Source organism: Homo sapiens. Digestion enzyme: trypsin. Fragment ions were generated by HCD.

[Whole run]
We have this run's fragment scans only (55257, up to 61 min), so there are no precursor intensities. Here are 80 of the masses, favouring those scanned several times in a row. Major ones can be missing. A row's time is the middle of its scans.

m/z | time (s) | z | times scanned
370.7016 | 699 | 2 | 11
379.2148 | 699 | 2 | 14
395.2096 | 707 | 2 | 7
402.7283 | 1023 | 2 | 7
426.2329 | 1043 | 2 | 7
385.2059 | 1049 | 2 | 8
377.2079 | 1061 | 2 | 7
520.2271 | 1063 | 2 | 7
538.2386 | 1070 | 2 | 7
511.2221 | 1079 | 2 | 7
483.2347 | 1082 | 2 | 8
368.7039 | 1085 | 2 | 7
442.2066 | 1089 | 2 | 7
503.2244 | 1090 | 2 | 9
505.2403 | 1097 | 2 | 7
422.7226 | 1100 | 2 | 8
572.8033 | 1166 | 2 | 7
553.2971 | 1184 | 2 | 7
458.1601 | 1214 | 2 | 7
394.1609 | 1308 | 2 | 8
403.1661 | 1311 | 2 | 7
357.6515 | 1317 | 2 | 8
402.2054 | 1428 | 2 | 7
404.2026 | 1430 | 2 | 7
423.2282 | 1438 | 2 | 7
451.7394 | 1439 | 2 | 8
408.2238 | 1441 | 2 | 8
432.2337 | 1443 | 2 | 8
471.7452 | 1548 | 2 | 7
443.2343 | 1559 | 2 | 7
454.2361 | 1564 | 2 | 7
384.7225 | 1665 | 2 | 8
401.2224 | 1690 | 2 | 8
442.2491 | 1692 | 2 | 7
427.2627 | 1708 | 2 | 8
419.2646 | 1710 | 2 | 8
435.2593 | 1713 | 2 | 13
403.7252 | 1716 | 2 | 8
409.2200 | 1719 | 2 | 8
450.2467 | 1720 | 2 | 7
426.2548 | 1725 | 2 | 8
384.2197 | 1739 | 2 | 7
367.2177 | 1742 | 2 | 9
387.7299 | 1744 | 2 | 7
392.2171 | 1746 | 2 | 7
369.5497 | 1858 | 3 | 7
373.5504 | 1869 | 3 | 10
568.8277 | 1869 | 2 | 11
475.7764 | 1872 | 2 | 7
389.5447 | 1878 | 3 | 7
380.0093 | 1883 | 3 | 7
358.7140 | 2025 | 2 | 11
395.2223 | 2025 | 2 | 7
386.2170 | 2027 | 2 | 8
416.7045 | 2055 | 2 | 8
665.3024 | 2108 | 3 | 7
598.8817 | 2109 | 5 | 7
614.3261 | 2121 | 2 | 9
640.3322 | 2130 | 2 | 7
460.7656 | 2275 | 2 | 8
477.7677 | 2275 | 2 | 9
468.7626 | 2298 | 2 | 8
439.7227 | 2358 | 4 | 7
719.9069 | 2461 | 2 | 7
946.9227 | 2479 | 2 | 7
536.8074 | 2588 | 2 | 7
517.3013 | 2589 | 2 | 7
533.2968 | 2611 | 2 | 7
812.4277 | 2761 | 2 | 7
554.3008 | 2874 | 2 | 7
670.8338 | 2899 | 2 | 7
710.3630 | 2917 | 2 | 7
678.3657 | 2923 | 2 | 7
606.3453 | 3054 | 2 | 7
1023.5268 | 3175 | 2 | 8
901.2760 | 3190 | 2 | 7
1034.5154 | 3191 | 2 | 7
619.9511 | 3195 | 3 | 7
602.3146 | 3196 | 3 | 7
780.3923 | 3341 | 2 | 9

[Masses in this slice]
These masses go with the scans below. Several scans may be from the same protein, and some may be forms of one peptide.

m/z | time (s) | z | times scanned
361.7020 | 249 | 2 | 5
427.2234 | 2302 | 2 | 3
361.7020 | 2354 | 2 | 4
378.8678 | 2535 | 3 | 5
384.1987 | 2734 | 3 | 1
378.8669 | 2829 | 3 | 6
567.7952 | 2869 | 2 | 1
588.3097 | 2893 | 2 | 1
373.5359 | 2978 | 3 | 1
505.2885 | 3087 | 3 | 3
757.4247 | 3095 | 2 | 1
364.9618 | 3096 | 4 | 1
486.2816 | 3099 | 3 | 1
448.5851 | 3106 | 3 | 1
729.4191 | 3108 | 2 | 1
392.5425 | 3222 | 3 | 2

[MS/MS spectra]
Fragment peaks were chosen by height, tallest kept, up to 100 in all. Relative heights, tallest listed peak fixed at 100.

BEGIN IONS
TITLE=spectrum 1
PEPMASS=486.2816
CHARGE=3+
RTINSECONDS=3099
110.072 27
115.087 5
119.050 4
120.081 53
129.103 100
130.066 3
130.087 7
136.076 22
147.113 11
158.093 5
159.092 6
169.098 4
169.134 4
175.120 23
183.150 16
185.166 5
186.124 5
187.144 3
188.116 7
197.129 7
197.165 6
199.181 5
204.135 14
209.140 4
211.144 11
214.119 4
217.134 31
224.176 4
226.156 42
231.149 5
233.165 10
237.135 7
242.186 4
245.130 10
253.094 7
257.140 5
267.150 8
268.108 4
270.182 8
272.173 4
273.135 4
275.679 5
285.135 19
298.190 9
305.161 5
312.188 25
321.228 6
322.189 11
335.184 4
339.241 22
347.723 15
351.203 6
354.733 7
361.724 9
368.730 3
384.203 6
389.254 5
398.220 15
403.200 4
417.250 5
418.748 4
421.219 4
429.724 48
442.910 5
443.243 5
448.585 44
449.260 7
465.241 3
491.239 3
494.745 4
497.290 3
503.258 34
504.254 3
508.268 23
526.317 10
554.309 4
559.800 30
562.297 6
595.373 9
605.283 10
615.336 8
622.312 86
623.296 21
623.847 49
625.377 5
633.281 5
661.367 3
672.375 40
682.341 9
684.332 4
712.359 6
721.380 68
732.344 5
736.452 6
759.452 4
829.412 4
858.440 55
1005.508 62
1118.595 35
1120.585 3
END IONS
Sequence: LPKIFHVNWFR
Estimated confidence: 99%
Marked peaks: 622.312 y4 | 721.380 y5 | 1005.508 y7 | 858.440 y6 | 120.081 imm. F | 623.847 y9(2+) | 429.724 y6(2+) | 448.585 y10(3+) | 226.156 int PK | 672.375 y10(2+) | 1118.595 y8 | 503.258 y7(2+) | 559.800 y8(2+) | 110.072 imm. H | 508.268 y3 | 175.120 y1 | 339.241 b3 | 285.135 int FH | 183.150 a2 | 398.220 int IFH | 211.144 b2 | 322.189 y2 | 605.283 y4-NH3 | 526.317 int KIFH | 615.336 y9-NH3(2+) | 237.135 int HV | 736.452 b6 | 321.228 b3-H2O | 159.092 imm. W | 384.203 int FHV | 305.161 y2-NH3 | 389.254 int KIF | 186.124 int VN-CO | 257.140 int FH-CO | 158.093 y1-NH3 | 209.140 int HV-CO | 242.186 int KI | 214.119 int VN | 494.745 y7-NH3(2+) | 497.290 int IFHV | 368.730 b6(2+) | 491.239 y3-NH3

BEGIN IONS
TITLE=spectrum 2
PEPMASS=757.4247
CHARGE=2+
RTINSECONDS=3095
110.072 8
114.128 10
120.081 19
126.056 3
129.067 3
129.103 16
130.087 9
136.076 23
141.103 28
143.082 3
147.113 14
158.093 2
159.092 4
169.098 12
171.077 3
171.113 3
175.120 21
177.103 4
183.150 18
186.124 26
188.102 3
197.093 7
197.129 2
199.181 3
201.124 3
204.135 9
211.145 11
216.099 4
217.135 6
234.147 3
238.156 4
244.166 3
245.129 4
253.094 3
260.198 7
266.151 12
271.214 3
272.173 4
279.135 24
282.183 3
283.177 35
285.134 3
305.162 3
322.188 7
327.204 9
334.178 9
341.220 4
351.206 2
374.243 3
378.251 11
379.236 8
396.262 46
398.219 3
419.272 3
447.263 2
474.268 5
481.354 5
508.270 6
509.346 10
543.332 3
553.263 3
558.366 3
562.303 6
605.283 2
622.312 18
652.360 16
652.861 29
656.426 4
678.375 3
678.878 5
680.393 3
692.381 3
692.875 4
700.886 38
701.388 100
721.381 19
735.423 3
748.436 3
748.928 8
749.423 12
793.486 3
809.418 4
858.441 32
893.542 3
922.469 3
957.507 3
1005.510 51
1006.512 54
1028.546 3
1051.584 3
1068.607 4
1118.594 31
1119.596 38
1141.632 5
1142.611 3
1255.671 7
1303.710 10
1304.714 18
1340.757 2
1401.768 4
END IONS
Against scan 1, the neutral mass is about 57.01 Da heavier. The peaks in common include scan 1's y1, y2, y3, y4, y5, y6, y7 and y8. Shifted by that mass, divided by the ion's charge: scan 1's b3 to 396.262, y9(2+) to 652.360, y10(2+) to 700.886.
Sequence: LPK[Carbamidomethyl]IFHVNWFR
Estimated confidence: 90%
Marked peaks: 1006.512 y7 13C | 1005.510 y7 | 396.262 b3 | 1119.596 y8 13C | 700.886 y10(2+) | 858.441 y6 | 1118.594 y8 | 175.120 y1 | 120.081 imm. F | 721.381 y5 | 183.150 a2 | 622.312 y4 | 652.360 y9(2+) | 378.251 b3-H2O | 211.145 b2 | 1303.710 y9 | 509.346 b4 | 379.236 b3-NH3 | 110.072 imm. H | 322.188 y2 | 508.270 y3 | 481.354 a4 | 159.092 imm. W | 305.162 y2-NH3 | 398.219 int IFH | 680.393 int PK[Carbamidomethyl]IFH | 543.332 int PK[Carbamidomethyl]IF | 158.093 y1-NH3 | 605.283 y4-NH3

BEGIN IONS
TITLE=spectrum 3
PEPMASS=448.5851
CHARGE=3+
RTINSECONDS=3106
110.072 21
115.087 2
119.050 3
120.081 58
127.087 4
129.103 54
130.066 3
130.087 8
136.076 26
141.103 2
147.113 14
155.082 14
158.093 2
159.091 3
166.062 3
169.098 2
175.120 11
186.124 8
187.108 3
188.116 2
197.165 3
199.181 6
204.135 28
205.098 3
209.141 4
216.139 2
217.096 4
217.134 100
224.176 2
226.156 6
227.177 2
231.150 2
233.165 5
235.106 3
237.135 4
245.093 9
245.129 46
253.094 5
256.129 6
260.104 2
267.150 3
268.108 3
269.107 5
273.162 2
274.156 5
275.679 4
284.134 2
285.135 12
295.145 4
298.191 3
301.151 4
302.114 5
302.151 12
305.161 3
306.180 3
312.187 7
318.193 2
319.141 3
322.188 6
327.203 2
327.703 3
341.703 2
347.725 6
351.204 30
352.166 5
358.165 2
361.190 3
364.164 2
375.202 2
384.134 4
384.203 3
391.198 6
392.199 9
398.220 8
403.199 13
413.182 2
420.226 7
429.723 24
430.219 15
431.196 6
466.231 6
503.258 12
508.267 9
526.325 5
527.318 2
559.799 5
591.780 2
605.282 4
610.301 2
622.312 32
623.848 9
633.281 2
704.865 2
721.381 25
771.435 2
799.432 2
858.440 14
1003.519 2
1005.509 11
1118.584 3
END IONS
Compared with scan 1, the neutral mass is about 113.09 Da lighter. Shared peaks include scan 1's y5, y6, y6(2+), y7, y7(2+), y8, y8(2+) and y9(2+). Shifted by that mass, divided by the ion's charge: scan 1's b3 to 226.156 (b2 here), b6(2+) to 312.187 (b5(2+) here).
Sequence: PKIFHVNWFR
Estimated confidence: 99%
Marked peaks: 120.081 imm. F | 622.312 y4 | 721.381 y5 | 429.723 y6(2+) | 110.072 imm. H | 858.440 y6 | 503.258 y7(2+) | 1005.509 y7 | 175.120 y1 | 508.267 y3 | 623.848 y9(2+) | 398.220 int IFH | 312.187 b5(2+) | 226.156 b2 | 322.188 y2 | 559.799 y8(2+) | 605.282 y4-NH3 | 159.091 imm. W | 384.203 int FHV | 361.190 y5(2+) | 1118.584 y8 | 305.161 y2-NH3 | 158.093 y1-NH3

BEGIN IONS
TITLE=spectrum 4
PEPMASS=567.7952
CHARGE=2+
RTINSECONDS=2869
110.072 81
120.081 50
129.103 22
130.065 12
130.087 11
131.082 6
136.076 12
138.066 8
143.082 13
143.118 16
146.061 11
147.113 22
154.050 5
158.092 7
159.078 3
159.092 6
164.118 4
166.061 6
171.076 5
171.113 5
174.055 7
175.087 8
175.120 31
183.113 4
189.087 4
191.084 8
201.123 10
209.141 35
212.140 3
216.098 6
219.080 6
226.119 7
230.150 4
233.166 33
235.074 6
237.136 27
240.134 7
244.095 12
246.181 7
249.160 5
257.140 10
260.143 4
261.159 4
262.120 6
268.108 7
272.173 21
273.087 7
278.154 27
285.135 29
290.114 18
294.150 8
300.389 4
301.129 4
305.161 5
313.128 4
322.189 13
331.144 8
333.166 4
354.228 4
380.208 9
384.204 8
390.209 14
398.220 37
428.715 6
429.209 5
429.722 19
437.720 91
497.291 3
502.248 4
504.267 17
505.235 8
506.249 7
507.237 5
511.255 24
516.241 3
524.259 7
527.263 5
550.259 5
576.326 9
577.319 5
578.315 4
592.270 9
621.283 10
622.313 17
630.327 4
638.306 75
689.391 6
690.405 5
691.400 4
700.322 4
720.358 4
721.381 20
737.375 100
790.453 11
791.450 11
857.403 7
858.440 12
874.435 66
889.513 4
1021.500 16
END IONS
Relative to scan 1, the neutral mass is about 322.25 Da lighter. The peaks in common include that scan's y1 and y2. Shifted by that mass, divided by the ion's charge: scan 1's y10(2+) to 511.255 (y7(2+) here).
Sequence: IFHVNW[Oxidation]FR
Estimated confidence: 90%
Marked peaks: 737.375 y5 | 437.720 y6(2+) | 110.072 imm. H | 638.306 y4 | 874.435 y6 | 120.081 imm. F | 398.220 b3 | 209.141 int HV-CO | 233.166 a2 | 175.120 y1 | 285.135 int FH | 237.136 int HV | 511.255 y7(2+) | 1021.500 y7 | 322.189 y2 | 621.283 y4-NH3 | 257.140 int FH-CO | 380.208 b3-H2O | 384.204 int FHV | 857.403 y6-NH3 | 524.259 y3 | 158.092 y1-NH3 | 506.249 y3-H2O | 159.092 imm. W | 507.237 y3-NH3 | 305.161 y2-NH3 | 429.209 y6-NH3(2+) | 261.159 b2 | 497.291 b4

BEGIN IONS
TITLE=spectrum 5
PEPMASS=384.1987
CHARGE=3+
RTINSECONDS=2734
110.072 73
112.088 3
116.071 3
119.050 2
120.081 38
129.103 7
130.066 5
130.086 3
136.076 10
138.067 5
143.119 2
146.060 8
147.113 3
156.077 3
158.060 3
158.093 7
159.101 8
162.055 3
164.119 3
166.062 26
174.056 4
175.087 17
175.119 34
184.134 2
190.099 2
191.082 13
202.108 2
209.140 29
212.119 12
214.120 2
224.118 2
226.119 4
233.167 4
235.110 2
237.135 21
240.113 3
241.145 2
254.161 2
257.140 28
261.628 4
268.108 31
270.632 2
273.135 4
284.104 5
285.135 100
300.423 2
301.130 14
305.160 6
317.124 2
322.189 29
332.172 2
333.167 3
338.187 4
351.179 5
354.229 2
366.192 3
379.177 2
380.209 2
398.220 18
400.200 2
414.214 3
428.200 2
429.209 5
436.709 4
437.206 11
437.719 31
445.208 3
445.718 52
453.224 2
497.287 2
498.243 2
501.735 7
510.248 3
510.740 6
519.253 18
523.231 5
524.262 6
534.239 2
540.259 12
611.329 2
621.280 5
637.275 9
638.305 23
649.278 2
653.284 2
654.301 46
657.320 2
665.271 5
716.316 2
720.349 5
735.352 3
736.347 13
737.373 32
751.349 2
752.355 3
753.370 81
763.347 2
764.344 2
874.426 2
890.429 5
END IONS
Relative to scan 4, the neutral mass is about 16.00 Da heavier. Recurring here: scan 4's b3, b4, y1 and y2. Moved by the same mass, divided by the ion's charge: that scan's y3 to 540.259, y4 to 654.301, y5 to 753.370, y6 to 890.429, y6(2+) to 445.718.
Sequence: IFHVNW[Dioxidation]FR
Estimated confidence: 90%
Marked peaks: 285.135 int FH | 753.370 y5 | 110.072 imm. H | 445.718 y6(2+) | 654.301 y4 | 120.081 imm. F | 175.119 y1 | 209.140 int HV-CO | 322.189 y2 | 257.140 int FH-CO | 237.135 int HV | 519.253 y7(2+) | 398.220 b3 | 736.347 y5-NH3 | 540.259 y3 | 437.206 y6-NH3(2+) | 637.275 y4-NH3 | 158.093 y1-NH3 | 305.160 y2-NH3 | 510.740 y7-NH3(2+) | 890.429 y6 | 351.179 int HVN | 523.231 y3-NH3 | 233.167 a2 | 112.088 imm. R-NH3 | 497.287 b4 | 380.209 b3-H2O | 214.120 int VN | 611.329 b5 | 270.632 y3(2+)

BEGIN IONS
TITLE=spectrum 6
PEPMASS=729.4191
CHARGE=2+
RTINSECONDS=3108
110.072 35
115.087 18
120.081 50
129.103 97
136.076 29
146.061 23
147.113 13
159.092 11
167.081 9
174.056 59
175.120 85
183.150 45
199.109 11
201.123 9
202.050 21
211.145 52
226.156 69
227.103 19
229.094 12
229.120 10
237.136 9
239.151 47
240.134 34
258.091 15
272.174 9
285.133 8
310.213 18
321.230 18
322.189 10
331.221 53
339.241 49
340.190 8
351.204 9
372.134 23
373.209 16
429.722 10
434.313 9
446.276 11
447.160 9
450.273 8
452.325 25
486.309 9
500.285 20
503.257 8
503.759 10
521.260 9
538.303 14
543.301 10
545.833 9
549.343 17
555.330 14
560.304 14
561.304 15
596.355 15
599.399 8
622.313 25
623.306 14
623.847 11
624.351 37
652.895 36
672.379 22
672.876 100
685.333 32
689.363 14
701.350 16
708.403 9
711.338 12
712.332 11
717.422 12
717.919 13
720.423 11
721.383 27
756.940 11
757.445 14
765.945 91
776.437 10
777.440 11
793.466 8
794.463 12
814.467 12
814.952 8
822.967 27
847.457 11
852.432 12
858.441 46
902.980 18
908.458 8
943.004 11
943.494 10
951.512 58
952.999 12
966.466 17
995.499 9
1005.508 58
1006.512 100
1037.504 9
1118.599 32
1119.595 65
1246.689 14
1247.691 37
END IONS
Sequence: LPKIFHVNWFR selected as M+1
Estimated confidence: 99%
Marked peaks: 1006.512 y7 13C | 672.876 y10(2+) 13C | 175.120 y1 | 1119.595 y8 13C | 1005.508 y7 | 211.145 b2 | 120.081 imm. F | 339.241 b3 | 858.441 y6 | 183.150 a2 | 624.351 y9(2+) 13C | 1247.691 y9 13C | 110.072 imm. H | 1118.599 y8 | 721.383 y5 | 622.313 y4 | 452.325 b4 | 672.379 y10(2+) | 321.230 b3-H2O | 1246.689 y9 | 623.847 y9(2+) | 159.092 imm. W | 503.759 y7(2+) 13C | 322.189 y2 | 429.722 y6(2+) | 486.309 int PKIF | 434.313 b4-H2O | 503.257 y7(2+) | 599.399 b5

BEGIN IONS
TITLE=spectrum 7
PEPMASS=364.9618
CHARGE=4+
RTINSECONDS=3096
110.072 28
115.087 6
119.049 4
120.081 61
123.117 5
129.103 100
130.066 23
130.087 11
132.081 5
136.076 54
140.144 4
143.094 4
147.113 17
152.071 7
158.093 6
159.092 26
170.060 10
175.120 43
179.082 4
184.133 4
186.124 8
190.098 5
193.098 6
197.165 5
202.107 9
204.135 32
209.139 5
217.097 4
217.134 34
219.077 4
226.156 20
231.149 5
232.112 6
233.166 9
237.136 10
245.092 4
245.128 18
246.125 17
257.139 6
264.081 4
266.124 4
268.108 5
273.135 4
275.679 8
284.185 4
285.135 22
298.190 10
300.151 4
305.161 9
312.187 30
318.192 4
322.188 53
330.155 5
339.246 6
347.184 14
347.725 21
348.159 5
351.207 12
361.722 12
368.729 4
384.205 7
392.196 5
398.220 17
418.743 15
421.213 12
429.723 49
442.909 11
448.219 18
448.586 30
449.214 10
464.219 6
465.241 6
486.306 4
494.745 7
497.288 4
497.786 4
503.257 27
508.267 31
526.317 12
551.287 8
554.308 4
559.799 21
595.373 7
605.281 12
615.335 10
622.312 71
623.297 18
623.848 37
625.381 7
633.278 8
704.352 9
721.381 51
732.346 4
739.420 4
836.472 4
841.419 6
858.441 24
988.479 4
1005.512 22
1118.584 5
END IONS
The same neutral mass as scan 1, at another charge and at about the same time. Recurring here: scan 1's y6, y6(2+), y7, y7(2+), y8, y8(2+), y9(2+) and y10(3+).
Sequence: LPKIFHVNWFR
Estimated confidence: 99%
Marked peaks: 622.312 y4 | 120.081 imm. F | 322.188 y2 | 721.381 y5 | 429.723 y6(2+) | 175.120 y1 | 623.848 y9(2+) | 508.267 y3 | 448.586 y10(3+) | 110.072 imm. H | 503.257 y7(2+) | 159.092 imm. W | 858.441 y6 | 285.135 int FH | 1005.512 y7 | 559.799 y8(2+) | 226.156 int PK | 246.125 y3-NH3(2+) | 398.220 int IFH | 421.213 y6-NH3(2+) | 526.317 int KIFH | 605.281 y4-NH3 | 615.335 y9-NH3(2+) | 237.136 int HV | 704.352 y5-NH3 | 305.161 y2-NH3 | 551.287 y8-NH3(2+) | 384.205 int FHV | 494.745 y7-NH3(2+) | 158.093 y1-NH3 | 841.419 y6-NH3 | 257.139 int FH-CO | 209.139 int HV-CO | 1118.584 y8 | 368.729 b6(2+) | 497.288 int IFHV | 486.306 int PKIF | 988.479 y7-NH3

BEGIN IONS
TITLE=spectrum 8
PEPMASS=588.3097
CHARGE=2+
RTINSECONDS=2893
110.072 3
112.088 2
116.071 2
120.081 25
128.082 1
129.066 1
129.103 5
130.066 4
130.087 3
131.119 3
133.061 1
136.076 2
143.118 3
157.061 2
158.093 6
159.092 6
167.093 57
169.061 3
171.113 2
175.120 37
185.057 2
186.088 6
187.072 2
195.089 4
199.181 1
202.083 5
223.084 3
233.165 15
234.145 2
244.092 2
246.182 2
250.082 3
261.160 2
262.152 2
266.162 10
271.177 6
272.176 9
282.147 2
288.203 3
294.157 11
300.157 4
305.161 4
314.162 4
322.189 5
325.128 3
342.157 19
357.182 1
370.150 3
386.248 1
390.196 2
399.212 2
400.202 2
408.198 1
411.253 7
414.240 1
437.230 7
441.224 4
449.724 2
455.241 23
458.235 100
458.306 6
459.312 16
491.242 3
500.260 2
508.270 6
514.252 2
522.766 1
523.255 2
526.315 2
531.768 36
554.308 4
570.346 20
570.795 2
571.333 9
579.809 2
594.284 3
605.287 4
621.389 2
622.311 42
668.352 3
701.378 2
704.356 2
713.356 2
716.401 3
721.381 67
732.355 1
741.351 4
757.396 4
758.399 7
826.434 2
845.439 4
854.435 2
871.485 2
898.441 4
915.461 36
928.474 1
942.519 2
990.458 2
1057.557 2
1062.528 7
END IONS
Against scan 5, this peptide measures about 25.03 Da heavier. Shared peaks include scan 5's y1 and y2. Moved by the same mass, divided by the ion's charge: that scan's y6 to 915.461, y6(2+) to 458.235, y7(2+) to 531.768.
Sequence: IFH[Carbamidomethyl]VNWFR
Estimated confidence: 90%
Marked peaks: 458.235 y6(2+) | 721.381 y5 | 622.311 y4 | 175.120 y1 | 531.768 y7(2+) | 915.461 y6 | 120.081 imm. F | 455.241 b3 | 342.157 int FH[Carbamidomethyl] | 233.165 a2 | 294.157 int H[Carbamidomethyl]V | 266.162 int H[Carbamidomethyl]V-CO | 437.230 b3-H2O | 1062.528 y7 | 158.093 y1-NH3 | 508.270 y3 | 159.092 imm. W | 322.189 y2 | 441.224 int FH[Carbamidomethyl]V | 605.287 y4-NH3 | 554.308 b4 | 305.161 y2-NH3 | 898.441 y6-NH3 | 314.162 int FH[Carbamidomethyl]-CO | 594.284 int H[Carbamidomethyl]VNW | 110.072 imm. H | 668.352 b5 | 491.242 y3-NH3 | 854.435 b6 | 704.356 y5-NH3 | 400.202 int VNW | 449.724 y6-NH3(2+) | 261.160 b2 | 112.088 imm. R-NH3 | 523.255 y7-NH3(2+) | 826.434 a6 | 526.315 a4 | 408.198 int H[Carbamidomethyl]VN

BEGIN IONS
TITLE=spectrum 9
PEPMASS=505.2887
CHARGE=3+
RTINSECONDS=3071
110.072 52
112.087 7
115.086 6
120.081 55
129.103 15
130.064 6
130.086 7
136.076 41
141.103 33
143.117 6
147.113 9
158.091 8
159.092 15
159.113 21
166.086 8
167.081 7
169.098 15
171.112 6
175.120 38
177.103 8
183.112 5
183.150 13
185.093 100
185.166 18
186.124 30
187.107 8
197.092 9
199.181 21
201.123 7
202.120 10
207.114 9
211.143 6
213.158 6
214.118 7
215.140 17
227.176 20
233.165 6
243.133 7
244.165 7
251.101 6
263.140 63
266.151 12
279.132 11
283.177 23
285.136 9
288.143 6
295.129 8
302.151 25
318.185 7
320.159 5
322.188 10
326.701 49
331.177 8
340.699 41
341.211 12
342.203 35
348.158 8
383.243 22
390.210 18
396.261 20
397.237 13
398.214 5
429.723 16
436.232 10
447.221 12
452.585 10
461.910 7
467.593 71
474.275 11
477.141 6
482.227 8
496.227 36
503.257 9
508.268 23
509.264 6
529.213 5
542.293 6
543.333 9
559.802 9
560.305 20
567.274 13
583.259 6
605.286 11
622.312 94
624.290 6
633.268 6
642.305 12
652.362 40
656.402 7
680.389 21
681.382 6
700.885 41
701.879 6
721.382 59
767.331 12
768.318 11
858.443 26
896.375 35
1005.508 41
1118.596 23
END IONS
Same neutral mass as scan 2, in a different charge state and at about the same time. Shared peaks include that scan's y3, y4, y5, y6, y7, y8, y9(2+) and y10(2+).
Sequence: LPK[Carbamidomethyl]IFHVNWFR
Estimated confidence: 90%
Marked peaks: 622.312 y4 | 467.593 y10(3+) | 721.382 y5 | 120.081 imm. F | 110.072 imm. H | 700.885 y10(2+) | 1005.508 y7 | 652.362 y9(2+) | 175.120 y1 | 858.443 y6 | 1118.596 y8 | 508.268 y3 | 680.389 int PK[Carbamidomethyl]IFH | 396.261 b3 | 429.723 y6(2+) | 159.092 imm. W | 183.150 a2 | 397.237 b6(2+) | 605.286 y4-NH3 | 322.188 y2 | 503.257 y7(2+) | 543.333 int PK[Carbamidomethyl]IF | 559.802 y8(2+) | 158.091 y1-NH3 | 112.087 imm. R-NH3 | 211.143 b2

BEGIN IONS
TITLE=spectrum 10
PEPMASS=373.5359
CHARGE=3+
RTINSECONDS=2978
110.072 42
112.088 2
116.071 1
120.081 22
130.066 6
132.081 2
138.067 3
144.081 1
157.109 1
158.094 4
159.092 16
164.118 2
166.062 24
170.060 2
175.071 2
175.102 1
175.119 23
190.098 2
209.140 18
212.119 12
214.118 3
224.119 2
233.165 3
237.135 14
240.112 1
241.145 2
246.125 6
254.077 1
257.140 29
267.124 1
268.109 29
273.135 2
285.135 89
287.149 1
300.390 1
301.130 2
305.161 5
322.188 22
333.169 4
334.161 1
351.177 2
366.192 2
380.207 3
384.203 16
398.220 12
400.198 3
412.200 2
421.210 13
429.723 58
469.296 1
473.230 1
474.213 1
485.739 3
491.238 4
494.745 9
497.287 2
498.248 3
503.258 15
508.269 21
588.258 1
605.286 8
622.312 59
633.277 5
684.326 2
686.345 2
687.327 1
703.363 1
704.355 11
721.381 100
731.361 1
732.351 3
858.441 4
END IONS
Compared with scan 8, the neutral mass is about 57.02 Da lighter. The peaks in common include that scan's y1, y2, y3, y4 and y5. Moved by the same mass, divided by the ion's charge: that scan's b3 to 398.220, b4 to 497.287, y6 to 858.441, y6(2+) to 429.723, y7(2+) to 503.258.
Sequence: IFHVNWFR
Estimated confidence: 99%
Marked peaks: 721.381 y5 | 285.135 int FH | 622.312 y4 | 429.723 y6(2+) | 110.072 imm. H | 257.140 int FH-CO | 175.119 y1 | 120.081 imm. F | 322.188 y2 | 508.269 y3 | 209.140 int HV-CO | 159.092 imm. W | 384.203 int FHV | 503.258 y7(2+) | 237.135 int HV | 421.210 y6-NH3(2+) | 398.220 b3 | 704.355 y5-NH3 | 494.745 y7-NH3(2+) | 605.286 y4-NH3 | 246.125 y3-NH3(2+) | 305.161 y2-NH3 | 858.441 y6 | 491.238 y3-NH3 | 158.094 y1-NH3 | 233.165 a2 | 498.248 int FHVN | 380.207 b3-H2O | 400.198 int VNW | 214.118 int VN | 351.177 int HVN | 273.135 int NW-CO | 301.130 int NW | 497.287 b4 | 112.088 imm. R-NH3 | 157.109 y1-H2O | 469.296 a4

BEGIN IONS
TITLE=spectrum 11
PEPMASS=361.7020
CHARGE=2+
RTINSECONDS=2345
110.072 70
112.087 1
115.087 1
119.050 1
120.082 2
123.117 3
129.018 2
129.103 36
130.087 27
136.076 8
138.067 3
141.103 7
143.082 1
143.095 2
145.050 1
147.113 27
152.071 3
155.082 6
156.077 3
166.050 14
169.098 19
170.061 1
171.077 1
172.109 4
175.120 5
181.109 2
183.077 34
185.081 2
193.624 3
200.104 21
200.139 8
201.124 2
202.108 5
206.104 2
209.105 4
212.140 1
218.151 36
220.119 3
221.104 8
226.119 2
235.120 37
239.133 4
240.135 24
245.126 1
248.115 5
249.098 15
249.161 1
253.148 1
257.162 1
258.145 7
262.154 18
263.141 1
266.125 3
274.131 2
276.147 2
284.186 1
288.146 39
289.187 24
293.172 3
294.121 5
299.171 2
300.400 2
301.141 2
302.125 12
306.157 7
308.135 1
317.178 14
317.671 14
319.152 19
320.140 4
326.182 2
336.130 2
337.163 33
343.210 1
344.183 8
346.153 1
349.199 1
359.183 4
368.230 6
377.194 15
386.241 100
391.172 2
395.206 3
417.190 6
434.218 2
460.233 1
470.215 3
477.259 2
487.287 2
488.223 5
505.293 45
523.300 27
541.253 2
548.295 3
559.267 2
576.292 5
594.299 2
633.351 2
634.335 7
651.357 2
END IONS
Sequence: AQHPAAK
Estimated confidence: 99%
Marked peaks: 386.241 y4 | 110.072 imm. H | 235.120 int HP | 218.151 y2 | 129.103 y1-H2O | 183.077 b2-NH3 | 337.163 b3 | 523.300 y5 | 130.087 y1-NH3 | 147.113 y1 | 240.135 int PAA | 289.187 y3 | 200.104 b2 | 319.152 b3-H2O | 169.098 int PA | 262.154 y5(2+) | 377.194 int HPAA | 317.671 y6-NH3(2+) | 200.139 y2-H2O | 634.335 y6-NH3 | 306.157 int HPA | 141.103 int PA-CO | 417.190 b4-NH3 | 368.230 y4-H2O | 576.292 b6 | 488.223 b5-NH3 | 172.109 a2 | 320.140 b3-NH3 | 548.295 a6 | 193.624 y4(2+) | 266.125 int QH | 201.124 y2-NH3 | 651.357 y6 | 326.182 y6(2+) | 559.267 b6-NH3 | 434.218 b4 | 143.082 int AA | 115.087 int AA-CO

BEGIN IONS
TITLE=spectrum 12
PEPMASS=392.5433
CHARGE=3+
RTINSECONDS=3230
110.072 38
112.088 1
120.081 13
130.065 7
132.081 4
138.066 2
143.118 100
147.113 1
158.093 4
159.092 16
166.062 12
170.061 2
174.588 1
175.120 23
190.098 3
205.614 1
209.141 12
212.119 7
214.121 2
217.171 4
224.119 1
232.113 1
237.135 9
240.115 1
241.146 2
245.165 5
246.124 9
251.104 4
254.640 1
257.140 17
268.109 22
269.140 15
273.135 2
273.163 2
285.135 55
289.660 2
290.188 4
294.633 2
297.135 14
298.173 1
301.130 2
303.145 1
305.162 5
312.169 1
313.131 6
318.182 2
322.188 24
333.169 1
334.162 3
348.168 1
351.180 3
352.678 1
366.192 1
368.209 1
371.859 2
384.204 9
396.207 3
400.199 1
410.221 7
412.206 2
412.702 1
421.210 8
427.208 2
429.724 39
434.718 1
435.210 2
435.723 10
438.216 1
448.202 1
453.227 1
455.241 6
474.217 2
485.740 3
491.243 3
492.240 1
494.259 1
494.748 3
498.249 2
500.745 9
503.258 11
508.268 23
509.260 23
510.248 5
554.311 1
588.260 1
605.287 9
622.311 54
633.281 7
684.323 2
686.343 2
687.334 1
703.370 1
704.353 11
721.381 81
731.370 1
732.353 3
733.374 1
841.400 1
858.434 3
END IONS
Same neutral mass as scan 8, at another charge, but 6 min later. A modification may sit on another residue here, which would move the fragments between the two sites. Shared peaks include that scan's b3, b4, y1, y2, y3, y4 and y5.
Sequence: [Carbamidomethyl]-IFHVNWFR
Estimated confidence: 85%
Marked peaks: 143.118 a1 | 721.381 y5 | 285.135 int FH | 622.311 y4 | 429.724 y6(2+) | 110.072 imm. H | 322.188 y2 | 508.268 y3 | 175.120 y1 | 257.140 int FH-CO | 159.092 imm. W | 120.081 imm. F | 209.141 int HV-CO | 503.258 y7(2+) | 704.353 y5-NH3 | 246.124 y3-NH3(2+) | 605.287 y4-NH3 | 384.204 int FHV | 237.135 int HV | 421.210 y6-NH3(2+) | 455.241 b3 | 305.162 y2-NH3 | 158.093 y1-NH3 | 290.188 a2 | 491.243 y3-NH3 | 351.180 int HVN | 858.434 y6 | 494.748 y7-NH3(2+) | 301.130 int NW | 273.135 int NW-CO | 214.121 int VN | 498.249 int FHVN | 318.182 b2 | 400.199 int VNW | 112.088 imm. R-NH3 | 448.202 int NWF | 303.145 y4-NH3(2+) | 554.311 b4 | 352.678 y5-NH3(2+) | 254.640 y3(2+)

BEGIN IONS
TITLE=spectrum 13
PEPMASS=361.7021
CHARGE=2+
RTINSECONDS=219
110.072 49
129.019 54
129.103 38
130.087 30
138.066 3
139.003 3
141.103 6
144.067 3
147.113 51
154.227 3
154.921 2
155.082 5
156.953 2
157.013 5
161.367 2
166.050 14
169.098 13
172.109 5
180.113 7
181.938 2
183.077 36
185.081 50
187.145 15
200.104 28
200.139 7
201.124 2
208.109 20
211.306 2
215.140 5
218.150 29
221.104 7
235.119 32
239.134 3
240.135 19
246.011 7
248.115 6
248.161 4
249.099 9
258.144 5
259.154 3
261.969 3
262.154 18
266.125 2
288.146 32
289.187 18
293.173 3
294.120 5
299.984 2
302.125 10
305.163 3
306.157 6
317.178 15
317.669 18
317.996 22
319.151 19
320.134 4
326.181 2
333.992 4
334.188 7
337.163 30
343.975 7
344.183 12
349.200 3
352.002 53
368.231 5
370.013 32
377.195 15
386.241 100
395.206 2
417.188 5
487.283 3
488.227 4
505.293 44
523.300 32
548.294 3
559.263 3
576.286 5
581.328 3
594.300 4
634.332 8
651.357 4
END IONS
The same precursor as scan 11, but 35 min earlier. Recurring here: that scan's y1, y2, y3, y4, y5, y5(2+), y6 and y6(2+).
Sequence: AQHPAAK
Estimated confidence: 99%
Marked peaks: 386.241 y4 | 147.113 y1 | 110.072 imm. H | 129.103 y1-H2O | 183.077 b2-NH3 | 235.119 int HP | 523.300 y5 | 130.087 y1-NH3 | 337.163 b3 | 218.150 y2 | 200.104 b2 | 240.135 int PAA | 319.151 b3-H2O | 289.187 y3 | 317.669 y6-NH3(2+) | 262.154 y5(2+) | 377.195 int HPAA | 169.098 int PA | 634.332 y6-NH3 | 200.139 y2-H2O | 306.157 int HPA | 141.103 int PA-CO | 172.109 a2 | 576.286 b6 | 417.188 b4-NH3 | 368.231 y4-H2O | 320.134 b3-NH3 | 488.227 b5-NH3 | 651.357 y6 | 548.294 a6 | 559.263 b6-NH3 | 201.124 y2-NH3 | 326.181 y6(2+) | 266.125 int QH

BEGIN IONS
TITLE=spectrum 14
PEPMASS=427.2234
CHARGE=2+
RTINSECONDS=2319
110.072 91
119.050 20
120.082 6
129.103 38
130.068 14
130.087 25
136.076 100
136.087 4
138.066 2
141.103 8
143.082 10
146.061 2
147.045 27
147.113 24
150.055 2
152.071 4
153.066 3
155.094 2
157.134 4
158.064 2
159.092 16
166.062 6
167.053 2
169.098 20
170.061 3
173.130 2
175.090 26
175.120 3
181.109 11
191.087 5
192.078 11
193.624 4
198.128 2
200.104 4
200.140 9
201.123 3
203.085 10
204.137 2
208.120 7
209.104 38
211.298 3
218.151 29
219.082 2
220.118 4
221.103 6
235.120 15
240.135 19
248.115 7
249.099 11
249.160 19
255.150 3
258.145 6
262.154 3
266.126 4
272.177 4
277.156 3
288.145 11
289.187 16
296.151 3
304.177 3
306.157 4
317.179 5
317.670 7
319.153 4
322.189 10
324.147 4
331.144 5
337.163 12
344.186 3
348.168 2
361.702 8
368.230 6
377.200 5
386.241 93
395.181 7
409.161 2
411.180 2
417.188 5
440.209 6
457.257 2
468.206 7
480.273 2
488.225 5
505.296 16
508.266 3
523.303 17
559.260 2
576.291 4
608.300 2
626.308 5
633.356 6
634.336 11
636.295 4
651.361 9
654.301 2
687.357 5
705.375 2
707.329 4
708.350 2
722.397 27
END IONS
Against scan 13, this peptide measures about 131.04 Da heavier. Recurring here: that scan's y1, y2, y3, y4, y5, y5(2+) and y6. Moved by the same mass: that scan's b2 to 331.144 (b3 here), b3 to 468.206 (b4 here), b6 to 707.329 (b7 here).
Sequence: MAQHPAAK
Estimated confidence: 99%
Marked peaks: 386.241 y4 | 110.072 imm. H | 129.103 y1-H2O | 218.151 y2 | 722.397 y7 | 175.090 a2 | 130.087 y1-NH3 | 147.113 y1 | 240.135 int PAA | 523.303 y5 | 289.187 y3 | 337.163 int AQH | 634.336 y6-NH3 | 203.085 b2 | 651.361 y6 | 200.140 y2-H2O | 361.702 y7(2+) | 317.670 y6-NH3(2+) | 468.206 b4 | 368.230 y4-H2O | 440.209 a4 | 331.144 b3 | 636.295 b6 | 193.624 y4(2+) | 707.329 b7 | 306.157 int HPA | 201.123 y2-NH3 | 262.154 y5(2+) | 705.375 y7-NH3 | 608.300 a6

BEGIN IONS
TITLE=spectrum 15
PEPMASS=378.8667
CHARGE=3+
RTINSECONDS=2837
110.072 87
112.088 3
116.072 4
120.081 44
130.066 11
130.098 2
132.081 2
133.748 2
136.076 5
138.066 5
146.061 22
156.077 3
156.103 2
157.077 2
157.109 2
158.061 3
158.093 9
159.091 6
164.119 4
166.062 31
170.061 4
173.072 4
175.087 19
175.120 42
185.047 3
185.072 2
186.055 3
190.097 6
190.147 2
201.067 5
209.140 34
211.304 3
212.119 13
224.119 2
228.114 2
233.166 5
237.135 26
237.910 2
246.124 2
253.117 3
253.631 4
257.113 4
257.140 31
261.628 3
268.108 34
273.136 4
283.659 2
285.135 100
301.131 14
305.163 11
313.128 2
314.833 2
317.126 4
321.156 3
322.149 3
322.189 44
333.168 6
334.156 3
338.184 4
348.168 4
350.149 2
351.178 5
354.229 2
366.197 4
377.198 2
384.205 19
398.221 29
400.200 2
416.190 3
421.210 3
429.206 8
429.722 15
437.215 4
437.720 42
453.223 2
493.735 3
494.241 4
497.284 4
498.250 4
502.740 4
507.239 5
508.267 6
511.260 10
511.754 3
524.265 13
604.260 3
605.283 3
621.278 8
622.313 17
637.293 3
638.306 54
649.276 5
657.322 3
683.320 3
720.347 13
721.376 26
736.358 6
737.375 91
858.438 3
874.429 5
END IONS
Same neutral mass as scan 4, in a different charge state. The peaks in common include scan 4's y1, y2, y3, y4, y5, y6, y6(2+) and y7(2+).
Sequence: IFHVNW[Oxidation]FR
Estimated confidence: 75%
Marked peaks: 285.135 int FH | 737.375 y5 | 110.072 imm. H | 638.306 y4 | 322.189 y2 | 120.081 imm. F | 175.120 y1 | 437.720 y6(2+) | 209.140 int HV-CO | 257.140 int FH-CO | 398.221 b3 | 237.135 int HV | 384.205 int FHV | 524.265 y3 | 720.347 y5-NH3 | 305.163 y2-NH3 | 511.260 y7(2+) | 158.093 y1-NH3 | 429.206 y6-NH3(2+) | 621.278 y4-NH3 | 159.091 imm. W | 874.429 y6 | 507.239 y3-NH3 | 351.178 int HVN | 233.166 a2 | 502.740 y7-NH3(2+) | 317.126 int NW[Oxidation] | 498.250 int FHVN | 497.284 b4 | 112.088 imm. R-NH3 | 350.149 int W[Oxidation]F | 157.109 y1-H2O

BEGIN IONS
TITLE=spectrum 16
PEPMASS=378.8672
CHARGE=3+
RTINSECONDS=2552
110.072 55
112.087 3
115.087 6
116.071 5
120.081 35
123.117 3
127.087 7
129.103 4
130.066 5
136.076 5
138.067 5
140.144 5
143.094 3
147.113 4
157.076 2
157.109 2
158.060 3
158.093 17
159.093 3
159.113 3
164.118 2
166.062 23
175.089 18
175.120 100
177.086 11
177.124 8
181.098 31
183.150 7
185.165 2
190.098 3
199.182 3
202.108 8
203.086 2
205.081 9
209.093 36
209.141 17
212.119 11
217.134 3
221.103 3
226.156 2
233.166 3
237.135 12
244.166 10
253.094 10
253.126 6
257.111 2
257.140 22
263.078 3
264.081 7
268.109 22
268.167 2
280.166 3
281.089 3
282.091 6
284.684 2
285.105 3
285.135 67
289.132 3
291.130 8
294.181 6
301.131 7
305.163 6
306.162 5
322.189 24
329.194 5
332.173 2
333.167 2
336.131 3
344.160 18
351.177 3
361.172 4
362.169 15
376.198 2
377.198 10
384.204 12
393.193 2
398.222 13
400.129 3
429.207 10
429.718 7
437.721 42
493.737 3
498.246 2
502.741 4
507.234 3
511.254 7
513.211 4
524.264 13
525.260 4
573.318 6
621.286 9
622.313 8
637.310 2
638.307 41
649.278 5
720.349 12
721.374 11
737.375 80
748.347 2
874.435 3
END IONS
Sequence: unknown

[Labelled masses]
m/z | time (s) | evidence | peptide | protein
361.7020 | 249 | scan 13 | AQHPAAK | PCK1
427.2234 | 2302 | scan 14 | MAQHPAAK | PCK1
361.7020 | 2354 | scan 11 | AQHPAAK | PCK1
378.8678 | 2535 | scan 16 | not assigned | -
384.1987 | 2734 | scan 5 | IFHVNW[Dioxidation]FR | PCK1 (or a close relative)
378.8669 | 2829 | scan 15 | IFHVNW[Oxidation]FR (uncertain) | PCK1 (or a close relative), if the peptide is right
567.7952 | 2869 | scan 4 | IFHVNW[Oxidation]FR | PCK1 (or a close relative)
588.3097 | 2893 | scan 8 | IFH[Carbamidomethyl]VNWFR | PCK1 (or a close relative)
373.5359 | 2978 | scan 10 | IFHVNWFR | PCK1 (or a close relative)
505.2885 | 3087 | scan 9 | LPK[Carbamidomethyl]IFHVNWFR | PCK1
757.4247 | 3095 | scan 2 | LPK[Carbamidomethyl]IFHVNWFR | PCK1
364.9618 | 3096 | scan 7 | LPKIFHVNWFR | PCK1
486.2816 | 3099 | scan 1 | LPKIFHVNWFR | PCK1
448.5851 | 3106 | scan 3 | PKIFHVNWFR | PCK1
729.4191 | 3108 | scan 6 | LPKIFHVNWFR selected as M+1 | PCK1
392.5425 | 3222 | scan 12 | [Carbamidomethyl]-IFHVNWFR | PCK1 (or a close relative)

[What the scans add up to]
- Scans 1, 2, 3, 4, 5, 6, 7, 8, 9, 10, 11, 12, 13 and 14: 5 peptides of Phosphoenolpyruvate carboxykinase, cytosolic [GTP] (PCK1, P35558). These scans cover residues 500-518 of its 622 residues. 1 of the peptides could also come from a close relative. Scan 15 may belong here too.